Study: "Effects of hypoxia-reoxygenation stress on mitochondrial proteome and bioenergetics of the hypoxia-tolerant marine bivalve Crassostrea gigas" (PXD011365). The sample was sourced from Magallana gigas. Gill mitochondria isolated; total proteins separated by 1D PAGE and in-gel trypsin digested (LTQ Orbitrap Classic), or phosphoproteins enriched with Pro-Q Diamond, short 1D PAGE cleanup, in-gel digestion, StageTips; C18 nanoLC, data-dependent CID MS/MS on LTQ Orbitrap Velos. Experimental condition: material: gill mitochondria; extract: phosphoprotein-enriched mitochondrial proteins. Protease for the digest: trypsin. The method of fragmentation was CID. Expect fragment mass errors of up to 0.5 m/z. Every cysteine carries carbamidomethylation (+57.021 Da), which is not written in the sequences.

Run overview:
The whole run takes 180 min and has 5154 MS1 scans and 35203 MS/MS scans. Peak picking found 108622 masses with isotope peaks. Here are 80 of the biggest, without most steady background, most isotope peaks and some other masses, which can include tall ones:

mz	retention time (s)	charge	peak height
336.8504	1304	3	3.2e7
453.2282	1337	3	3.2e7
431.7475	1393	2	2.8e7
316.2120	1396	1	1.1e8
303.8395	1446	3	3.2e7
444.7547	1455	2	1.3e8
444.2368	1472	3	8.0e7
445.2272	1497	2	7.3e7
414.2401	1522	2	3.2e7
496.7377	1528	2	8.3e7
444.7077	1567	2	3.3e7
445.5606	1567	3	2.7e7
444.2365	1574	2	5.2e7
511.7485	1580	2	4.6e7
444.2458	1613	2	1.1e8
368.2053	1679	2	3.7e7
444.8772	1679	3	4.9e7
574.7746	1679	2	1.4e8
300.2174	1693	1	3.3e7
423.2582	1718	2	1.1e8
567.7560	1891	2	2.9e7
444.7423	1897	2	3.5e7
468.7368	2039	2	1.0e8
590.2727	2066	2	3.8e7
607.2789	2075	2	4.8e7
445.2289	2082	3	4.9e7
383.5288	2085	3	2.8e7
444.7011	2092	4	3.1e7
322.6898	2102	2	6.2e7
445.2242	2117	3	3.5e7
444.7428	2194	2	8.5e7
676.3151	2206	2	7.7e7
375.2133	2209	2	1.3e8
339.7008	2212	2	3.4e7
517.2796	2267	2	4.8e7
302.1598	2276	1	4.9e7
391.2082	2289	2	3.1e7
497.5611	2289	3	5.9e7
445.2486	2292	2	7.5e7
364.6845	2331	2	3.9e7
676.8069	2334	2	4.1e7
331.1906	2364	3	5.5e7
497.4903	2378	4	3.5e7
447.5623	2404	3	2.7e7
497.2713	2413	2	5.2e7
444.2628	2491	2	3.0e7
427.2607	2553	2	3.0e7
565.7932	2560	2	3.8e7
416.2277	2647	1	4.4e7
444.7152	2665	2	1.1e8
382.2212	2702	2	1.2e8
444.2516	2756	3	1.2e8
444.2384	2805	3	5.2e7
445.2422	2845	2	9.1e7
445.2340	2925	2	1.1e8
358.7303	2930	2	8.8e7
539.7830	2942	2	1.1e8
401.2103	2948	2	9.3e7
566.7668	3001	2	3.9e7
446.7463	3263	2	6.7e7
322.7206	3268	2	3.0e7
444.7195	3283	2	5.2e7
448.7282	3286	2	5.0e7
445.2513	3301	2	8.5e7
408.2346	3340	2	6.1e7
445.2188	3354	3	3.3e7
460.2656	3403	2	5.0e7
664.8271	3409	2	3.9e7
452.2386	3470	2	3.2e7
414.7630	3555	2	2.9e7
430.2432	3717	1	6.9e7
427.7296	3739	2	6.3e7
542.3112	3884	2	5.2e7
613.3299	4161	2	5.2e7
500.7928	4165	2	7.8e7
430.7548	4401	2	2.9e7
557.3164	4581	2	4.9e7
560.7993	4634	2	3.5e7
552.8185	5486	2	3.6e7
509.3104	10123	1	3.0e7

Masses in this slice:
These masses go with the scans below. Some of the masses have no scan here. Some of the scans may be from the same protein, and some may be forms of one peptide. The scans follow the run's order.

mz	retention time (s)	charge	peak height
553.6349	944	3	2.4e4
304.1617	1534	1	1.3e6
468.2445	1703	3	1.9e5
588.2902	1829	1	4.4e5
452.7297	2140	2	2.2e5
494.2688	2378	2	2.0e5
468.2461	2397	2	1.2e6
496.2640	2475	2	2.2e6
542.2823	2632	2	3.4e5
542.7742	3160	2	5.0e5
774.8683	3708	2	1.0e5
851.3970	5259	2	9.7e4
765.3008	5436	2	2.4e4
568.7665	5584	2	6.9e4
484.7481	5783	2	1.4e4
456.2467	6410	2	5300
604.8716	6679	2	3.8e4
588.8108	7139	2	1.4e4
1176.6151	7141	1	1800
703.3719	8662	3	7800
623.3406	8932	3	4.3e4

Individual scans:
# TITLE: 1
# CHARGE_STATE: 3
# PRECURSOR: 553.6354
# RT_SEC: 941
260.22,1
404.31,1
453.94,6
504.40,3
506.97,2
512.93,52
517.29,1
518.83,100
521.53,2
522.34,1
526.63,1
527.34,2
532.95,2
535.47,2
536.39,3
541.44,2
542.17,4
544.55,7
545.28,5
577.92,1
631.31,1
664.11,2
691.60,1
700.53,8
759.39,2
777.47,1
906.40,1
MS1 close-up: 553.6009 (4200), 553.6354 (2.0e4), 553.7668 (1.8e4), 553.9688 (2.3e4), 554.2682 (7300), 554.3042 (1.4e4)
Candidate: not identified

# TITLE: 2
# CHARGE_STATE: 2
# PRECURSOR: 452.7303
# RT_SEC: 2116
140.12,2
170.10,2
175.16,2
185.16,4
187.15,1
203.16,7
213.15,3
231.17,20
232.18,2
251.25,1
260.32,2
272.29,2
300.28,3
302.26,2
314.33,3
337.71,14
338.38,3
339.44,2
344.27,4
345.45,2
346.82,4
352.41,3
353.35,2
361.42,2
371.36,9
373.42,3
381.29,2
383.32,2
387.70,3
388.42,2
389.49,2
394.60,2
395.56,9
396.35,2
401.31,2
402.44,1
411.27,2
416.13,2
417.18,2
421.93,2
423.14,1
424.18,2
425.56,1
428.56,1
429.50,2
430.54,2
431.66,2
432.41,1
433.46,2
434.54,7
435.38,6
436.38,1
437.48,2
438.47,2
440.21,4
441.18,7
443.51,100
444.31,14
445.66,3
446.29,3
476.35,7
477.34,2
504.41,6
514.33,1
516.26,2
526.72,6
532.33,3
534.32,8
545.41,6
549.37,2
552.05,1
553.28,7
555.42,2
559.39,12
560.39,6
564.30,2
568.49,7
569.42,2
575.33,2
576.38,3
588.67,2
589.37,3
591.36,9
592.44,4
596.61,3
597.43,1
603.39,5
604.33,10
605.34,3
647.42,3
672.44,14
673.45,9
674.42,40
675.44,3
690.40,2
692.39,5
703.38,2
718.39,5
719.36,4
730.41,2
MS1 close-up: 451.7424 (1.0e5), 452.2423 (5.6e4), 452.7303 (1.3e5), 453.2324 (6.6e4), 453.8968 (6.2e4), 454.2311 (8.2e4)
Candidate: DPTGYPVR
How sure: 0.95
Annotation: 175.16: y1 | 185.16: a2 | 213.15: b2 | 337.71: y6-H2O++ | 371.36: y3 | 395.56: y7++ | 443.51: precursor-H2O++ | 534.32: y4 or b5 | 591.36: y5 | 592.44: y5 iso1 | 674.42: y6-H2O | 692.39: y6

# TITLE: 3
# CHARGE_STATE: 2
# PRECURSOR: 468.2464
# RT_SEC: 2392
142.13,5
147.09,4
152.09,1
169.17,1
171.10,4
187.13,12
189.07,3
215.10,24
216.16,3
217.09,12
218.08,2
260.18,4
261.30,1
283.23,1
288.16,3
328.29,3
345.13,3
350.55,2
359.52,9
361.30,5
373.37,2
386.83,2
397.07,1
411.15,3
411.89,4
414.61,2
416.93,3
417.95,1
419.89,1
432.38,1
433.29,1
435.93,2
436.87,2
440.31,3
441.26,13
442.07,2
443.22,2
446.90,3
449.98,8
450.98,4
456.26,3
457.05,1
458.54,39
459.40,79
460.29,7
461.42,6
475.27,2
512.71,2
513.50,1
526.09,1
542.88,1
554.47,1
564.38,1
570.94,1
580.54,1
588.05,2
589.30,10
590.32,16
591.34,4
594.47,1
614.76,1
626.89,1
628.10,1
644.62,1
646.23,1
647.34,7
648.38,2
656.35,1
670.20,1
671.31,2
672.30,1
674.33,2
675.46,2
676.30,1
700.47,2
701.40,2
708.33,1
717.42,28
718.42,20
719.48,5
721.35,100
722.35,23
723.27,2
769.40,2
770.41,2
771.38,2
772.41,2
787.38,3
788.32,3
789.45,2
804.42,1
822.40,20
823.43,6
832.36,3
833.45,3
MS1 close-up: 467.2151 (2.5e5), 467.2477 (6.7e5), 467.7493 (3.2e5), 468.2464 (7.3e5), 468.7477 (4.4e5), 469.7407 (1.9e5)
Candidate: ITMDNTIK
How sure: 0.99
Annotation: 147.09: y1 | 187.13: a2 | 215.10: b2 | 260.18: y2 | 328.29: b3-H2O | 459.40: precursor-H2O++ | 590.32: y5 | 591.34: y5 iso1 | 721.35: y6 | 722.35: y6 iso1 | 772.41: b7-NH3 | 822.40: y7 | 823.43: y7 iso1

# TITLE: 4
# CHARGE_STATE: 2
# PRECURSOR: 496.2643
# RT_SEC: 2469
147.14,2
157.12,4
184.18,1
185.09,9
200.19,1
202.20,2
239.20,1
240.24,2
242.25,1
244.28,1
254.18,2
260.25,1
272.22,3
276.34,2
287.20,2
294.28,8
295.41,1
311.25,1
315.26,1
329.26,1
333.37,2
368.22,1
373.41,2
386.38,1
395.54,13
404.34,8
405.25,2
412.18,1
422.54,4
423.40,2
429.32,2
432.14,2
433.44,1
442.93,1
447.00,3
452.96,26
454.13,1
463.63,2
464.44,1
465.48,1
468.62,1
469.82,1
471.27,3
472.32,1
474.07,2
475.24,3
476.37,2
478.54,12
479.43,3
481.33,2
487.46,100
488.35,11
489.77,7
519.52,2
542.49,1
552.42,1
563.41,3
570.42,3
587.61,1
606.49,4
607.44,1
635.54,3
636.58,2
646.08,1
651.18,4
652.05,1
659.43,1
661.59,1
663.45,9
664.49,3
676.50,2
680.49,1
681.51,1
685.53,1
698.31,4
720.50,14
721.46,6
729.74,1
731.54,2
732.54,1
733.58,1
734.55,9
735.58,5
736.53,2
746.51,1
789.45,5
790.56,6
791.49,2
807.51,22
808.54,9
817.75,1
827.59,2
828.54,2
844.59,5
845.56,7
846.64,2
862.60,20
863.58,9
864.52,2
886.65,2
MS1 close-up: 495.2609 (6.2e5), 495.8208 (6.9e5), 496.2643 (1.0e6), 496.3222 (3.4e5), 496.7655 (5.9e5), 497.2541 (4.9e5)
Candidate: SPSGGIAQFK
How sure: 0.99
Annotation: 157.12: a2 | 185.09: b2 | 272.22: b3 | 294.28: y2 | 395.54: y8-H2O++ | 452.96: y9++ | 481.33: b6-H2O | 487.46: precursor-H2O++ | 570.42: b7 | 606.49: y5 | 607.44: y5 iso1 | 663.45: y6 | 664.49: y6 iso1 | 698.31: b8 | 720.50: y7 | 721.46: y7 iso1 | 789.45: y8-H2O | 790.56: y8-NH3 | 791.49: y8-NH3 iso1 | 807.51: y8 | 808.54: y8 iso1 | 845.56: b9 | 846.64: b9 iso1

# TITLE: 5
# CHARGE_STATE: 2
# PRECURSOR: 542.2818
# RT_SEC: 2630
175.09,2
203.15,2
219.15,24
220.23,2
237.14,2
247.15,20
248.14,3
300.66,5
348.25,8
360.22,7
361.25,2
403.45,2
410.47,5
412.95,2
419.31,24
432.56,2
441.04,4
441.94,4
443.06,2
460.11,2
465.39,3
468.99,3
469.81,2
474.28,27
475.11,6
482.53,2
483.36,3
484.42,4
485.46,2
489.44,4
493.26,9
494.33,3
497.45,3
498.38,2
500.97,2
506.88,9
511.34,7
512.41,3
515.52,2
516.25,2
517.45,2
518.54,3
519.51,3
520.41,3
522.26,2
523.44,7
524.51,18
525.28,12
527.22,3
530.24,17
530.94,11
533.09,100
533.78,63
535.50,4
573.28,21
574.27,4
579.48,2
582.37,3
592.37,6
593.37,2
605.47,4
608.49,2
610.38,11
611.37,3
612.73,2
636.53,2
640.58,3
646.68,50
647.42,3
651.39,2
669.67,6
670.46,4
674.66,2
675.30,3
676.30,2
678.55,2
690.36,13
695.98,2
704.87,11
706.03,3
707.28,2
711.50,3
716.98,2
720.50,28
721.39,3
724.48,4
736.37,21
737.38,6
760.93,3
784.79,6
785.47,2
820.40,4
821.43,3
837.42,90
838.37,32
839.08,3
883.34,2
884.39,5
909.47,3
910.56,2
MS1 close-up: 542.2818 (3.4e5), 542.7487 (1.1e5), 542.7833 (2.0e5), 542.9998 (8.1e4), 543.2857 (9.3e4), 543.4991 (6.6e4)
Candidate: FVTYVNGQR
How sure: 0.99
Annotation: 175.09: y1 | 219.15: a2 | 247.15: b2 | 348.25: b3 | 360.22: y3 | 361.25: y3 iso1 | 419.31: y7++ | 474.28: y4 | 475.11: y4 iso1 | 493.26: b4-H2O | 494.33: b4-H2O iso1 | 511.34: b4 | 512.41: b4 iso1 | 533.09: precursor-H2O++ | 573.28: y5 | 574.27: y5 iso1 | 582.37: a5 | 592.37: b5-H2O | 593.37: b5-H2O iso1 | 610.38: b5 | 611.37: b5 iso1 | 724.48: b6 | 736.37: y6 | 737.38: y6 iso1 | 820.40: y7-NH3 | 821.43: y7-NH3 iso1 | 837.42: y7 | 838.37: y7 iso1 | 909.47: b8 | 910.56: b8 iso1

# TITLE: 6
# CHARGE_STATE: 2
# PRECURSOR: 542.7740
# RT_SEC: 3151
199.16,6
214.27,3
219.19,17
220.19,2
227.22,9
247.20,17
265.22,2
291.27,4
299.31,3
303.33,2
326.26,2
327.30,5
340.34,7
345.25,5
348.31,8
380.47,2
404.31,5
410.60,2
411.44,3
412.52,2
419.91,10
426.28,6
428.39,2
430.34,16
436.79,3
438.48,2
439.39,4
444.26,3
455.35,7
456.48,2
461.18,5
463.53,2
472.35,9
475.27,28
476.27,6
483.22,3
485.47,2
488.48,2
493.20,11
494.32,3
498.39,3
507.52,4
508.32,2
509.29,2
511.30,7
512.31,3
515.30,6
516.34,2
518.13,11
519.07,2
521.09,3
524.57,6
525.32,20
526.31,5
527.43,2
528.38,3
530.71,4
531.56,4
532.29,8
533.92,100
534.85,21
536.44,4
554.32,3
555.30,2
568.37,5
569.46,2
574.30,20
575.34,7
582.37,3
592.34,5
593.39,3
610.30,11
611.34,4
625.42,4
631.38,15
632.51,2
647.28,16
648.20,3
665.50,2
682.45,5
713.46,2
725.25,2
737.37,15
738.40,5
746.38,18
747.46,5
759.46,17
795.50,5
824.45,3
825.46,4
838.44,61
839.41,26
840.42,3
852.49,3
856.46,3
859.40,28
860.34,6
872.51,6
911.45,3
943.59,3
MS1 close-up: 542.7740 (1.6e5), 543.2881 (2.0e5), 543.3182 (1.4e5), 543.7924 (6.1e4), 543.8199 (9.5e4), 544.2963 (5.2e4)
Against scan 5, this peptide measures about 0.98 Da heavier. Recurring here: that scan's b2, b3, b4 and b5.
Candidate: FVTYVN(+0.98)GQR
How sure: 0.98
Annotation: 219.19: a2 | 247.20: b2 | 303.33: y2 | 348.31: b3 | 419.91: y7++ | 475.27: y4 | 476.27: y4 iso1 | 493.20: b4-H2O | 494.32: b4-H2O iso1 | 511.30: b4 | 512.31: b4 iso1 | 533.92: precursor-H2O++ | 574.30: y5 | 575.34: y5 iso1 | 592.34: b5-H2O | 610.30: b5 | 611.34: b5 iso1 | 737.37: y6 | 738.40: y6 iso1 | 838.44: y7 | 839.41: y7 iso1

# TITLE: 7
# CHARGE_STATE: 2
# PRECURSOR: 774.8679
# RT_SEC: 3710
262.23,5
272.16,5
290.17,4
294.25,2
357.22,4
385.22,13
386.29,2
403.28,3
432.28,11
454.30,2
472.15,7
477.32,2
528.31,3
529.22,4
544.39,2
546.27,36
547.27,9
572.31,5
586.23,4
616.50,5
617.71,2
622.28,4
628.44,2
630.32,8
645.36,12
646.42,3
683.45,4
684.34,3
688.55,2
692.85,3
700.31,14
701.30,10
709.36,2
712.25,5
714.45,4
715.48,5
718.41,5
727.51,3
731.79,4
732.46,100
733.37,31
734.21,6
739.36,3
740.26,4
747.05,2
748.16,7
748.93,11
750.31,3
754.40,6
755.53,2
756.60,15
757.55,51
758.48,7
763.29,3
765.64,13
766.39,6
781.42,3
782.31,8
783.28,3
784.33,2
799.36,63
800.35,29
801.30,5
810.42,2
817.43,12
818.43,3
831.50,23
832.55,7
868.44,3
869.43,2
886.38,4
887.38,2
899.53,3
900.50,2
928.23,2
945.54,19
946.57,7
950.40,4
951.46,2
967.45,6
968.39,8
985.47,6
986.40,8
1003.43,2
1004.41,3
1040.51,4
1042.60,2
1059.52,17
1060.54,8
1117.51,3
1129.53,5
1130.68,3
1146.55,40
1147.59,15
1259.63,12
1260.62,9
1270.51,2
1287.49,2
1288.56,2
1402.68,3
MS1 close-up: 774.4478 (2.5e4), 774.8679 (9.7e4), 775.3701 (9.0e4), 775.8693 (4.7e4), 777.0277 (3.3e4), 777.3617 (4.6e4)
Candidate: ECISNNVSVNGLDK
How sure: 0.99
Annotation: 272.16: b2-H2O | 290.17: b2 | 357.22: y3-H2O | 385.22: b3-H2O | 386.29: b3-H2O iso1 | 403.28: b3 | 432.28: y4 | 472.15: b4-H2O | 528.31: y5-H2O | 546.27: y5 | 547.27: y5 iso1 | 586.23: b5-H2O | 628.44: y6-NH3 | 645.36: y6 | 646.42: y6 iso1 | 700.31: b6-H2O | 714.45: y7-H2O | 715.48: y7-NH3 | 718.41: b6 | 732.46: y7 | 733.37: y7 iso1 | 765.64: precursor-H2O++ | 799.36: b7-H2O | 817.43: b7 | 818.43: b7 iso1 | 831.50: y8 | 832.55: y8 iso1 | 886.38: b8-H2O | 945.54: y9 | 946.57: y9 iso1 | 985.47: b9-H2O | 986.40: b9-NH3 | 1003.43: b9 | 1042.60: y10-NH3 | 1059.52: y10 | 1060.54: y10 iso1 | 1117.51: b10 | 1129.53: y11-NH3 | 1130.68: y11-NH3 iso1 | 1146.55: y11 | 1147.59: y11 iso1 | 1259.63: y12 | 1260.62: y12 iso1 | 1270.51: b12-NH3

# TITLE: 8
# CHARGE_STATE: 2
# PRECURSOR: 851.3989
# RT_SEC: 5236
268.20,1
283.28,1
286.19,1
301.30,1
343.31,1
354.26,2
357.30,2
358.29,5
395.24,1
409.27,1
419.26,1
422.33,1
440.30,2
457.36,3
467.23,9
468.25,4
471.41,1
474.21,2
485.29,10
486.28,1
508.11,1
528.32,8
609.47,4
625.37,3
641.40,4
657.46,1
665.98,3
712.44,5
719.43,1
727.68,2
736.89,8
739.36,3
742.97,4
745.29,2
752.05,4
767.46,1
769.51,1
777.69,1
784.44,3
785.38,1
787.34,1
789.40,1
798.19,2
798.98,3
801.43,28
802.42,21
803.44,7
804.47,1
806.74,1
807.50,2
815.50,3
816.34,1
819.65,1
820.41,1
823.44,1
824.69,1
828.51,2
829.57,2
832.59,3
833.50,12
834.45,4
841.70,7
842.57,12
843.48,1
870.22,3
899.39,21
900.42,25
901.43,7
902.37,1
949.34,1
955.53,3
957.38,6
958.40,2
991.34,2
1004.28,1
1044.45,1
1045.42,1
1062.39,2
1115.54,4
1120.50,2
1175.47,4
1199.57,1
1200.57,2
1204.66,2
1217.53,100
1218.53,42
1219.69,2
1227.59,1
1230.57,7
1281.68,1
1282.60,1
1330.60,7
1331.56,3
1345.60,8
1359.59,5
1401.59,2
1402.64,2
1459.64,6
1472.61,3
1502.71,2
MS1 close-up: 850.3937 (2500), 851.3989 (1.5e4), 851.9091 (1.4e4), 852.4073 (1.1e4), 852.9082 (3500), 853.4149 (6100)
Candidate: AQTALPYSMNSEFSR
How sure: 0.99
Annotation: 457.36: a5 | 467.23: b5-H2O | 485.29: b5 | 486.28: b5 iso1 | 609.47: y10++ | 625.37: y5 | 665.98: y11++ | 739.36: y6 | 752.05: y13++ | 815.50: b8-NH3 | 816.34: b8-NH3 iso1 | 832.59: b8 | 842.57: precursor-H2O++ | 870.22: y7 | 957.38: y8 | 958.40: y8 iso1 | 1217.53: y10 | 1218.53: y10 iso1 | 1330.60: y11 | 1331.56: y11 iso1 | 1401.59: y12 | 1402.64: y12 iso1 | 1502.71: y13

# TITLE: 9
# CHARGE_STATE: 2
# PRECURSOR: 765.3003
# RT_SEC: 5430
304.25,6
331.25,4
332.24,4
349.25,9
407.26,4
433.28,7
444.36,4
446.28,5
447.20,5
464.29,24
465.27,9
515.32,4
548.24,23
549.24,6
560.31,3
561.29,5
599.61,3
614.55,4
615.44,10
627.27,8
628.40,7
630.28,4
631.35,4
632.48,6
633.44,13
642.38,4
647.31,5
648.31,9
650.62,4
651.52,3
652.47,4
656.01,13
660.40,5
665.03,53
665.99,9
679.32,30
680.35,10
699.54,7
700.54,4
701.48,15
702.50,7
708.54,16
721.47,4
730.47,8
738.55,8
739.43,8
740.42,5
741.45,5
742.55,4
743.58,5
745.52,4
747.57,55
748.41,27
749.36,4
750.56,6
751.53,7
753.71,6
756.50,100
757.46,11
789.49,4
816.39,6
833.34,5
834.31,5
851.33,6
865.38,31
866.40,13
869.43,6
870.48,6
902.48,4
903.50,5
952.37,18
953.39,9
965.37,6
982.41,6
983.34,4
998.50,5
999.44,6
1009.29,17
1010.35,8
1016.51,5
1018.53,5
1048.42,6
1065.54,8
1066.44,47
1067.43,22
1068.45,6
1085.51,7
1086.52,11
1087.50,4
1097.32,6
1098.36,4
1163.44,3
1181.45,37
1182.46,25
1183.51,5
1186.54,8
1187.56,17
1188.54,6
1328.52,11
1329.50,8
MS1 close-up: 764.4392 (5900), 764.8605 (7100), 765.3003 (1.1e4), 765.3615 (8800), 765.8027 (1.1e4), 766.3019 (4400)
Candidate: NSFDGGSWMDEER
How sure: 0.99
Annotation: 304.25: y2 | 349.25: b3 | 464.29: b4 | 465.27: b4 iso1 | 548.24: y4 | 549.24: y4 iso1 | 560.31: b6-H2O | 561.29: b6-NH3 | 647.31: b7-H2O | 648.31: b7-NH3 | 665.03: y11++ | 679.32: y5 | 680.35: y5 iso1 | 708.54: y12++ | 756.50: precursor-H2O++ | 833.34: b8-H2O | 834.31: b8-NH3 | 851.33: b8 | 865.38: y6 | 866.40: y6 iso1 | 952.37: y7 | 953.39: y7 iso1 | 965.37: b9-NH3 | 982.41: b9 | 983.34: b9 iso1 | 1009.29: y8 | 1010.35: y8 iso1 | 1048.42: y9-H2O | 1066.44: y9 | 1067.43: y9 iso1 | 1097.32: b10 | 1098.36: b10 iso1 | 1163.44: y10-H2O | 1181.45: y10 | 1182.46: y10 iso1 | 1328.52: y11 | 1329.50: y11 iso1

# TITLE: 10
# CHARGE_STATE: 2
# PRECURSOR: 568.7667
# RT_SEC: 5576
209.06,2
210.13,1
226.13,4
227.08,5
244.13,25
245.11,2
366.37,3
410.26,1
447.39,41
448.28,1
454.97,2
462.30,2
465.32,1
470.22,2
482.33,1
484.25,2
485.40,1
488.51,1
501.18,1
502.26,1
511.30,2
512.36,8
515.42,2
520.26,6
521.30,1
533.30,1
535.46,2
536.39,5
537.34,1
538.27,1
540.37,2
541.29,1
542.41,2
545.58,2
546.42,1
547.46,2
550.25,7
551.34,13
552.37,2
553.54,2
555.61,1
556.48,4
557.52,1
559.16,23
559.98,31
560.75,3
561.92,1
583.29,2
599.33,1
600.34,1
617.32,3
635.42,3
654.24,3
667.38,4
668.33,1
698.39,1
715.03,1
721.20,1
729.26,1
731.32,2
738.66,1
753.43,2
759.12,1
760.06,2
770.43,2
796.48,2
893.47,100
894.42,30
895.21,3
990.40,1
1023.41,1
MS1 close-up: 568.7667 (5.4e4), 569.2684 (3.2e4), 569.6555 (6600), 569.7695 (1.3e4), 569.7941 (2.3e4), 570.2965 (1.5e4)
Candidate: DQPEFPFEK
How sure: 0.99
Annotation: 226.13: b2-H2O | 227.08: b2-NH3 | 244.13: b2 | 447.39: y7++ | 470.22: b4 | 511.30: y8++ | 520.26: y4 | 521.30: y4 iso1 | 559.98: precursor-H2O++ | 617.32: b5 | 667.38: y5 | 668.33: y5 iso1 | 893.47: y7 | 894.42: y7 iso1

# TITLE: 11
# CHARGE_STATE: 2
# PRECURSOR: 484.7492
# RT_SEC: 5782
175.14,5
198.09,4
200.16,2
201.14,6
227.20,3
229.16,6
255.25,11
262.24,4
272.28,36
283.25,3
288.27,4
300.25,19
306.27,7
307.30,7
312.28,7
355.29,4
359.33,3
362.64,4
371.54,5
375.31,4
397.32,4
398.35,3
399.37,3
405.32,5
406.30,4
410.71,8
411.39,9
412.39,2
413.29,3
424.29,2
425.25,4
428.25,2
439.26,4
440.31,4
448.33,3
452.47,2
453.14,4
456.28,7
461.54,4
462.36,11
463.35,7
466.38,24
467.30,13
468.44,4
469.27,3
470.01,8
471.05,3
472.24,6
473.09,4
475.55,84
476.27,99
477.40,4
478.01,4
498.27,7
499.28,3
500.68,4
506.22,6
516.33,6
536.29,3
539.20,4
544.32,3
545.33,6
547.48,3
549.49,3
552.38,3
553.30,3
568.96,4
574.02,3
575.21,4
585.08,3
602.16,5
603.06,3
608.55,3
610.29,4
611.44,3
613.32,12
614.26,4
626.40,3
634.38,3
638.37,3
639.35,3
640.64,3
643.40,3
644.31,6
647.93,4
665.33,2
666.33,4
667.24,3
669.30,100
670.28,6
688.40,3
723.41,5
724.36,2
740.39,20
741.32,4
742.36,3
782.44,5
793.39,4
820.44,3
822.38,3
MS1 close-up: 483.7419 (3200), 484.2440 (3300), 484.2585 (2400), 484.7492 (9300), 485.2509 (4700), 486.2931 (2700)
Candidate: WIYFPDK
How sure: 0.50
Annotation: 262.24: y2 | 272.28: a2 | 300.25: b2 | 359.33: y3 | 475.55: precursor-H2O++ | 610.29: b4 | 669.30: y5 | 670.28: y5 iso1 | 782.44: y6 | 822.38: b6

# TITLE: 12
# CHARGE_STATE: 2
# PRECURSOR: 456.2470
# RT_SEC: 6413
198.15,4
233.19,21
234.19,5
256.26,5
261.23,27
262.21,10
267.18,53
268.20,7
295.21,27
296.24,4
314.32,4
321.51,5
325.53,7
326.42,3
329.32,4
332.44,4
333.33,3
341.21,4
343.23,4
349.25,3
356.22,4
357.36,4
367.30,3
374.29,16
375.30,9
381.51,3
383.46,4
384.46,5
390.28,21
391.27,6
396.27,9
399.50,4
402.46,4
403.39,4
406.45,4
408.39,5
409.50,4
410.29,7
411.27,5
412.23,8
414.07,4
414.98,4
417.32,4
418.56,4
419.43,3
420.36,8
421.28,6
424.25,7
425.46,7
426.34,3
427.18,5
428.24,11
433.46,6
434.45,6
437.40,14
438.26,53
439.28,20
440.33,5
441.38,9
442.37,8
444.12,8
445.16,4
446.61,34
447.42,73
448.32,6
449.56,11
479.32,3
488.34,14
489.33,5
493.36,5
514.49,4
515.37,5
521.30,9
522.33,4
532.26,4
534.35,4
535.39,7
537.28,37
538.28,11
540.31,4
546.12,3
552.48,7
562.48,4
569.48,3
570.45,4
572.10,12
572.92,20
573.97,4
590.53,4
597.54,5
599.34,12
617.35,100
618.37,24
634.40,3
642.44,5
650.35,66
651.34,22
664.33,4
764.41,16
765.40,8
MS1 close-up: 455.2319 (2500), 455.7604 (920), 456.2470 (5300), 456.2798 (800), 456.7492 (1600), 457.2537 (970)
Candidate: FFELLDK
How sure: 0.99
Annotation: 267.18: a2 | 295.21: b2 | 396.27: a3 | 424.25: b3 | 447.42: precursor-H2O++ | 488.34: y4 | 489.33: y4 iso1 | 537.28: b4 | 538.28: b4 iso1 | 599.34: y5-H2O | 617.35: y5 | 618.37: y5 iso1 | 650.35: b5 | 651.34: b5 iso1 | 764.41: y6

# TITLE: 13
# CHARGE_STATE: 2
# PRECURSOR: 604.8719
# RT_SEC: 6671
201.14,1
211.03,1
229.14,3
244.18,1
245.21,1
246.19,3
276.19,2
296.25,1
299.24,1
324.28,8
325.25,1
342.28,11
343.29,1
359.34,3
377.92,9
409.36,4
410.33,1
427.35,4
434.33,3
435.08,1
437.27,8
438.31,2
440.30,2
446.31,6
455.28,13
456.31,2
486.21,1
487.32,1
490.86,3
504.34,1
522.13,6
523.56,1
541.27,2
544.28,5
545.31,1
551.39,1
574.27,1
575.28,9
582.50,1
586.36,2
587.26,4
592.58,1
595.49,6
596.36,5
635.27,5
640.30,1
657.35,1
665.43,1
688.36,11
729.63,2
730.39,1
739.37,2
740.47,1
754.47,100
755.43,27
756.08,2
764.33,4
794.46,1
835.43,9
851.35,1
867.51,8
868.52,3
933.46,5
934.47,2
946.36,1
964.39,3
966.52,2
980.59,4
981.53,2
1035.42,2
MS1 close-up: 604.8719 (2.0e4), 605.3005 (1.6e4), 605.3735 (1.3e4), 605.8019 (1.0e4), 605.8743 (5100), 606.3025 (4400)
Candidate: EVLLPLGQLAR
How sure: 0.99
Annotation: 246.19: y2 | 324.28: b3-H2O | 342.28: b3 | 359.34: y3 | 377.92: y7++ | 427.35: a4 | 434.33: y8++ | 437.27: b4-H2O | 438.31: b4-H2O iso1 | 455.28: b4 | 456.31: b4 iso1 | 490.86: y9++ | 544.28: y5 | 545.31: y5 iso1 | 754.47: y7 | 755.43: y7 iso1 | 867.51: y8 | 868.52: y8 iso1 | 980.59: y9 | 981.53: y9 iso1

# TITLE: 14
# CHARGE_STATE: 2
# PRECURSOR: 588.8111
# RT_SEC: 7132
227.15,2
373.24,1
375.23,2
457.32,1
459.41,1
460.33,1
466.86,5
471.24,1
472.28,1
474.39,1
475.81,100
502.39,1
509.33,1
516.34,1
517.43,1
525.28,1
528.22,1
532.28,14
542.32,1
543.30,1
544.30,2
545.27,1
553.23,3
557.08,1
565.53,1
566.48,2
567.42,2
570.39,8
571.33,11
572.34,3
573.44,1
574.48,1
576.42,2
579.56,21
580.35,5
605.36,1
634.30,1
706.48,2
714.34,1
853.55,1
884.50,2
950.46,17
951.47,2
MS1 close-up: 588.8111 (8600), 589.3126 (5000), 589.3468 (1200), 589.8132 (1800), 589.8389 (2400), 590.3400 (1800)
Candidate: (+42.01)-ALPFTEDTIK
How sure: 0.99
Annotation: 227.15: b2 | 466.86: y8-H2O++ | 475.81: y8++ | 532.28: y9++ | 579.56: precursor-H2O++ | 706.48: y6 | 950.46: y8 | 951.47: y8 iso1

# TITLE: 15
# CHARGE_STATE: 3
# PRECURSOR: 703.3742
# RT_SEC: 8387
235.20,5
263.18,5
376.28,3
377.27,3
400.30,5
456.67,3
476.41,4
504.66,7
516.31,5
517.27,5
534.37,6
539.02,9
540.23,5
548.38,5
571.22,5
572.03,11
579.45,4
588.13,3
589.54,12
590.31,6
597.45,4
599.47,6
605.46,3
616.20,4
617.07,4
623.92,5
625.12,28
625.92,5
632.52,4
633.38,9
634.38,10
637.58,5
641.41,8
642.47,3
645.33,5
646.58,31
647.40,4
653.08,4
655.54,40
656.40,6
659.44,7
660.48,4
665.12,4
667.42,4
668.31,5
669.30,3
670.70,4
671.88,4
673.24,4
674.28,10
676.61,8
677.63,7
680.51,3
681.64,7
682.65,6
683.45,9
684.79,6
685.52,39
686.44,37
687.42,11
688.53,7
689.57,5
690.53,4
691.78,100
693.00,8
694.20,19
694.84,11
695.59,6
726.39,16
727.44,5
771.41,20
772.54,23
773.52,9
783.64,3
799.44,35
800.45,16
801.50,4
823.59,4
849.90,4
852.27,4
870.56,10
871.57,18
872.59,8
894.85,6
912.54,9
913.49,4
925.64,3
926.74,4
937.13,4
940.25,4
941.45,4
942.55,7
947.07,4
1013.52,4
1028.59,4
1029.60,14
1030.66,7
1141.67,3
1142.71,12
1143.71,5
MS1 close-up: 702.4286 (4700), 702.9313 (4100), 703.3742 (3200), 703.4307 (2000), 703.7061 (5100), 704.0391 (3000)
Candidate: VRLDLEPQGSTLPYFASSK
How sure: 0.99
Annotation: 597.45: b5 | 634.38: y12-H2O++ | 646.58: b12-H2O++ | 655.54: b12++ | 691.78: y13++ | 694.84: b13-H2O++ | 726.39: b6 | 727.44: b6 iso1 | 799.44: y7 | 800.45: y7 iso1 | 823.59: b7 | 870.56: y16++ | 912.54: y8 | 913.49: y8 iso1 | 1013.52: y9

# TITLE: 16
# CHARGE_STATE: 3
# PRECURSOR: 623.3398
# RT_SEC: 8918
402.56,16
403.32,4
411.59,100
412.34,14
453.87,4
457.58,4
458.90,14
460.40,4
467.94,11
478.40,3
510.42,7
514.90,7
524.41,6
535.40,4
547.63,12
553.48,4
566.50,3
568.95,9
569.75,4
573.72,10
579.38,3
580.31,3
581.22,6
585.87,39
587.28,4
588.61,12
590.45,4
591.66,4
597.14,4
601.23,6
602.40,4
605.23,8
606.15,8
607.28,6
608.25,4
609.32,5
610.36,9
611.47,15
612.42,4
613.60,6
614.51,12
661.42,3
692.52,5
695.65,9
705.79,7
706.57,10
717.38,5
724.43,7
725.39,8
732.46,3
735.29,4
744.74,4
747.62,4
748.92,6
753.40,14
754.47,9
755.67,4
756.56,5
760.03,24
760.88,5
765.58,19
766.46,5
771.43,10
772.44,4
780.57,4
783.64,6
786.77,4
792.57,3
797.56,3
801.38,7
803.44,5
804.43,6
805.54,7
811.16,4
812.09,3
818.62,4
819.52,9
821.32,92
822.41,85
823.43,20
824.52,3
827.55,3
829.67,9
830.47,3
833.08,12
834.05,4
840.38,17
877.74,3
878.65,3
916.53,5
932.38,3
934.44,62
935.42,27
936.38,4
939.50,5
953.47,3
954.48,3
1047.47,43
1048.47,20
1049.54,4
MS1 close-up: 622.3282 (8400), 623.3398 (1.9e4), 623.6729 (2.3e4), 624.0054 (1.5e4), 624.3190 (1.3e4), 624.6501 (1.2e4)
Candidate: IPQPFTSYIPNGLHVGK
How sure: 0.99
Annotation: 411.59: y8++ | 458.90: b8-H2O++ or y9-H2O++ | 467.94: y9++ or b8++ | 585.87: y16+++ | 610.36: y6 | 724.43: y7 | 753.40: b7-H2O | 754.47: b7-H2O iso1 | 765.58: y14++ | 771.43: b7 | 772.44: b7 iso1 | 821.32: y8 | 829.67: y15++ | 833.08: b15++ | 934.44: y9 or b8 | 1047.47: b9 | 1048.47: b9 iso1

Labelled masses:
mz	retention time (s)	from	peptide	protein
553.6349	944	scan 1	not assigned	-
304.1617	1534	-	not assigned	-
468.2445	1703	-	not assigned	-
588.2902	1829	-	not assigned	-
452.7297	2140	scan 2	DPTGYPVR	CD109 antigen (K1QTV1)
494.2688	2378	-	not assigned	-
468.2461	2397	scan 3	ITMDNTIK	CD109 antigen (K1QTV1)
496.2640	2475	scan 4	SPSGGIAQFK	CD109 antigen (K1QTV1)
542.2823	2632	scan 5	FVTYVNGQR	Galectin domain-containing protein (A0A8W8I6M7)
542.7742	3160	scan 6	FVTYVN(+0.98)GQR	Galectin domain-containing protein (A0A8W8I6M7)
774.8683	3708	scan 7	ECISNNVSVNGLDK	Osteoclast-stimulating factor 1 (K1PA22)
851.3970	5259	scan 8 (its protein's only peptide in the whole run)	AQTALPYSMNSEFSR	Vesicle-associated membrane protein 7 (K1RNJ1) (rests on one peptide)
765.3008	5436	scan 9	NSFDGGSWMDEER	Galectin domain-containing protein (A0A8W8I6M7)
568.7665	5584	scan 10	DQPEFPFEK	Galectin domain-containing protein (A0A8W8I6M7)
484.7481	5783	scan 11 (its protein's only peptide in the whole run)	WIYFPDK (uncertain)	Uncharacterized protein (A0A8W8NNV2), if the peptide is right (rests on one peptide)
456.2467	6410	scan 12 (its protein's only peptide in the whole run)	FFELLDK	ADAM 17-like protease (A0A8W8KVJ1) (rests on one peptide)
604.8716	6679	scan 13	EVLLPLGQLAR	CABIT domain-containing protein (A0A8W8KLW0)
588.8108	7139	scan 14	(+42.01)-ALPFTEDTIK	CABIT domain-containing protein (A0A8W8KLW0)
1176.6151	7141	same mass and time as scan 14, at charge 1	(+42.01)-ALPFTEDTIK	CABIT domain-containing protein (A0A8W8KLW0)
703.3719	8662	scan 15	VRLDLEPQGSTLPYFASSK	CD109 antigen (K1QTV1)
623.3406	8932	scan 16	IPQPFTSYIPNGLHVGK	Galectin domain-containing protein (A0A8W8I6M7)

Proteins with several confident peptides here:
- Scans 2, 3, 4 and 15: 4 peptides of CD109 antigen (CGI_10023706, K1QTV1, Magallana gigas). These scans cover residues 579-586 and 811-847 of its 1997 residues.
- Scans 5, 6, 9, 10 and 16: 4 peptides of Galectin domain-containing protein (A0A8W8I6M7, Magallana gigas). These scans cover residues 8-24, 70-82, 494-502 and 517-525 of its 555 residues.
- Scans 13 and 14: 2 peptides of CABIT domain-containing protein (A0A8W8KLW0, Magallana gigas). These scans cover residues 2-11 and 164-174 of its 610 residues.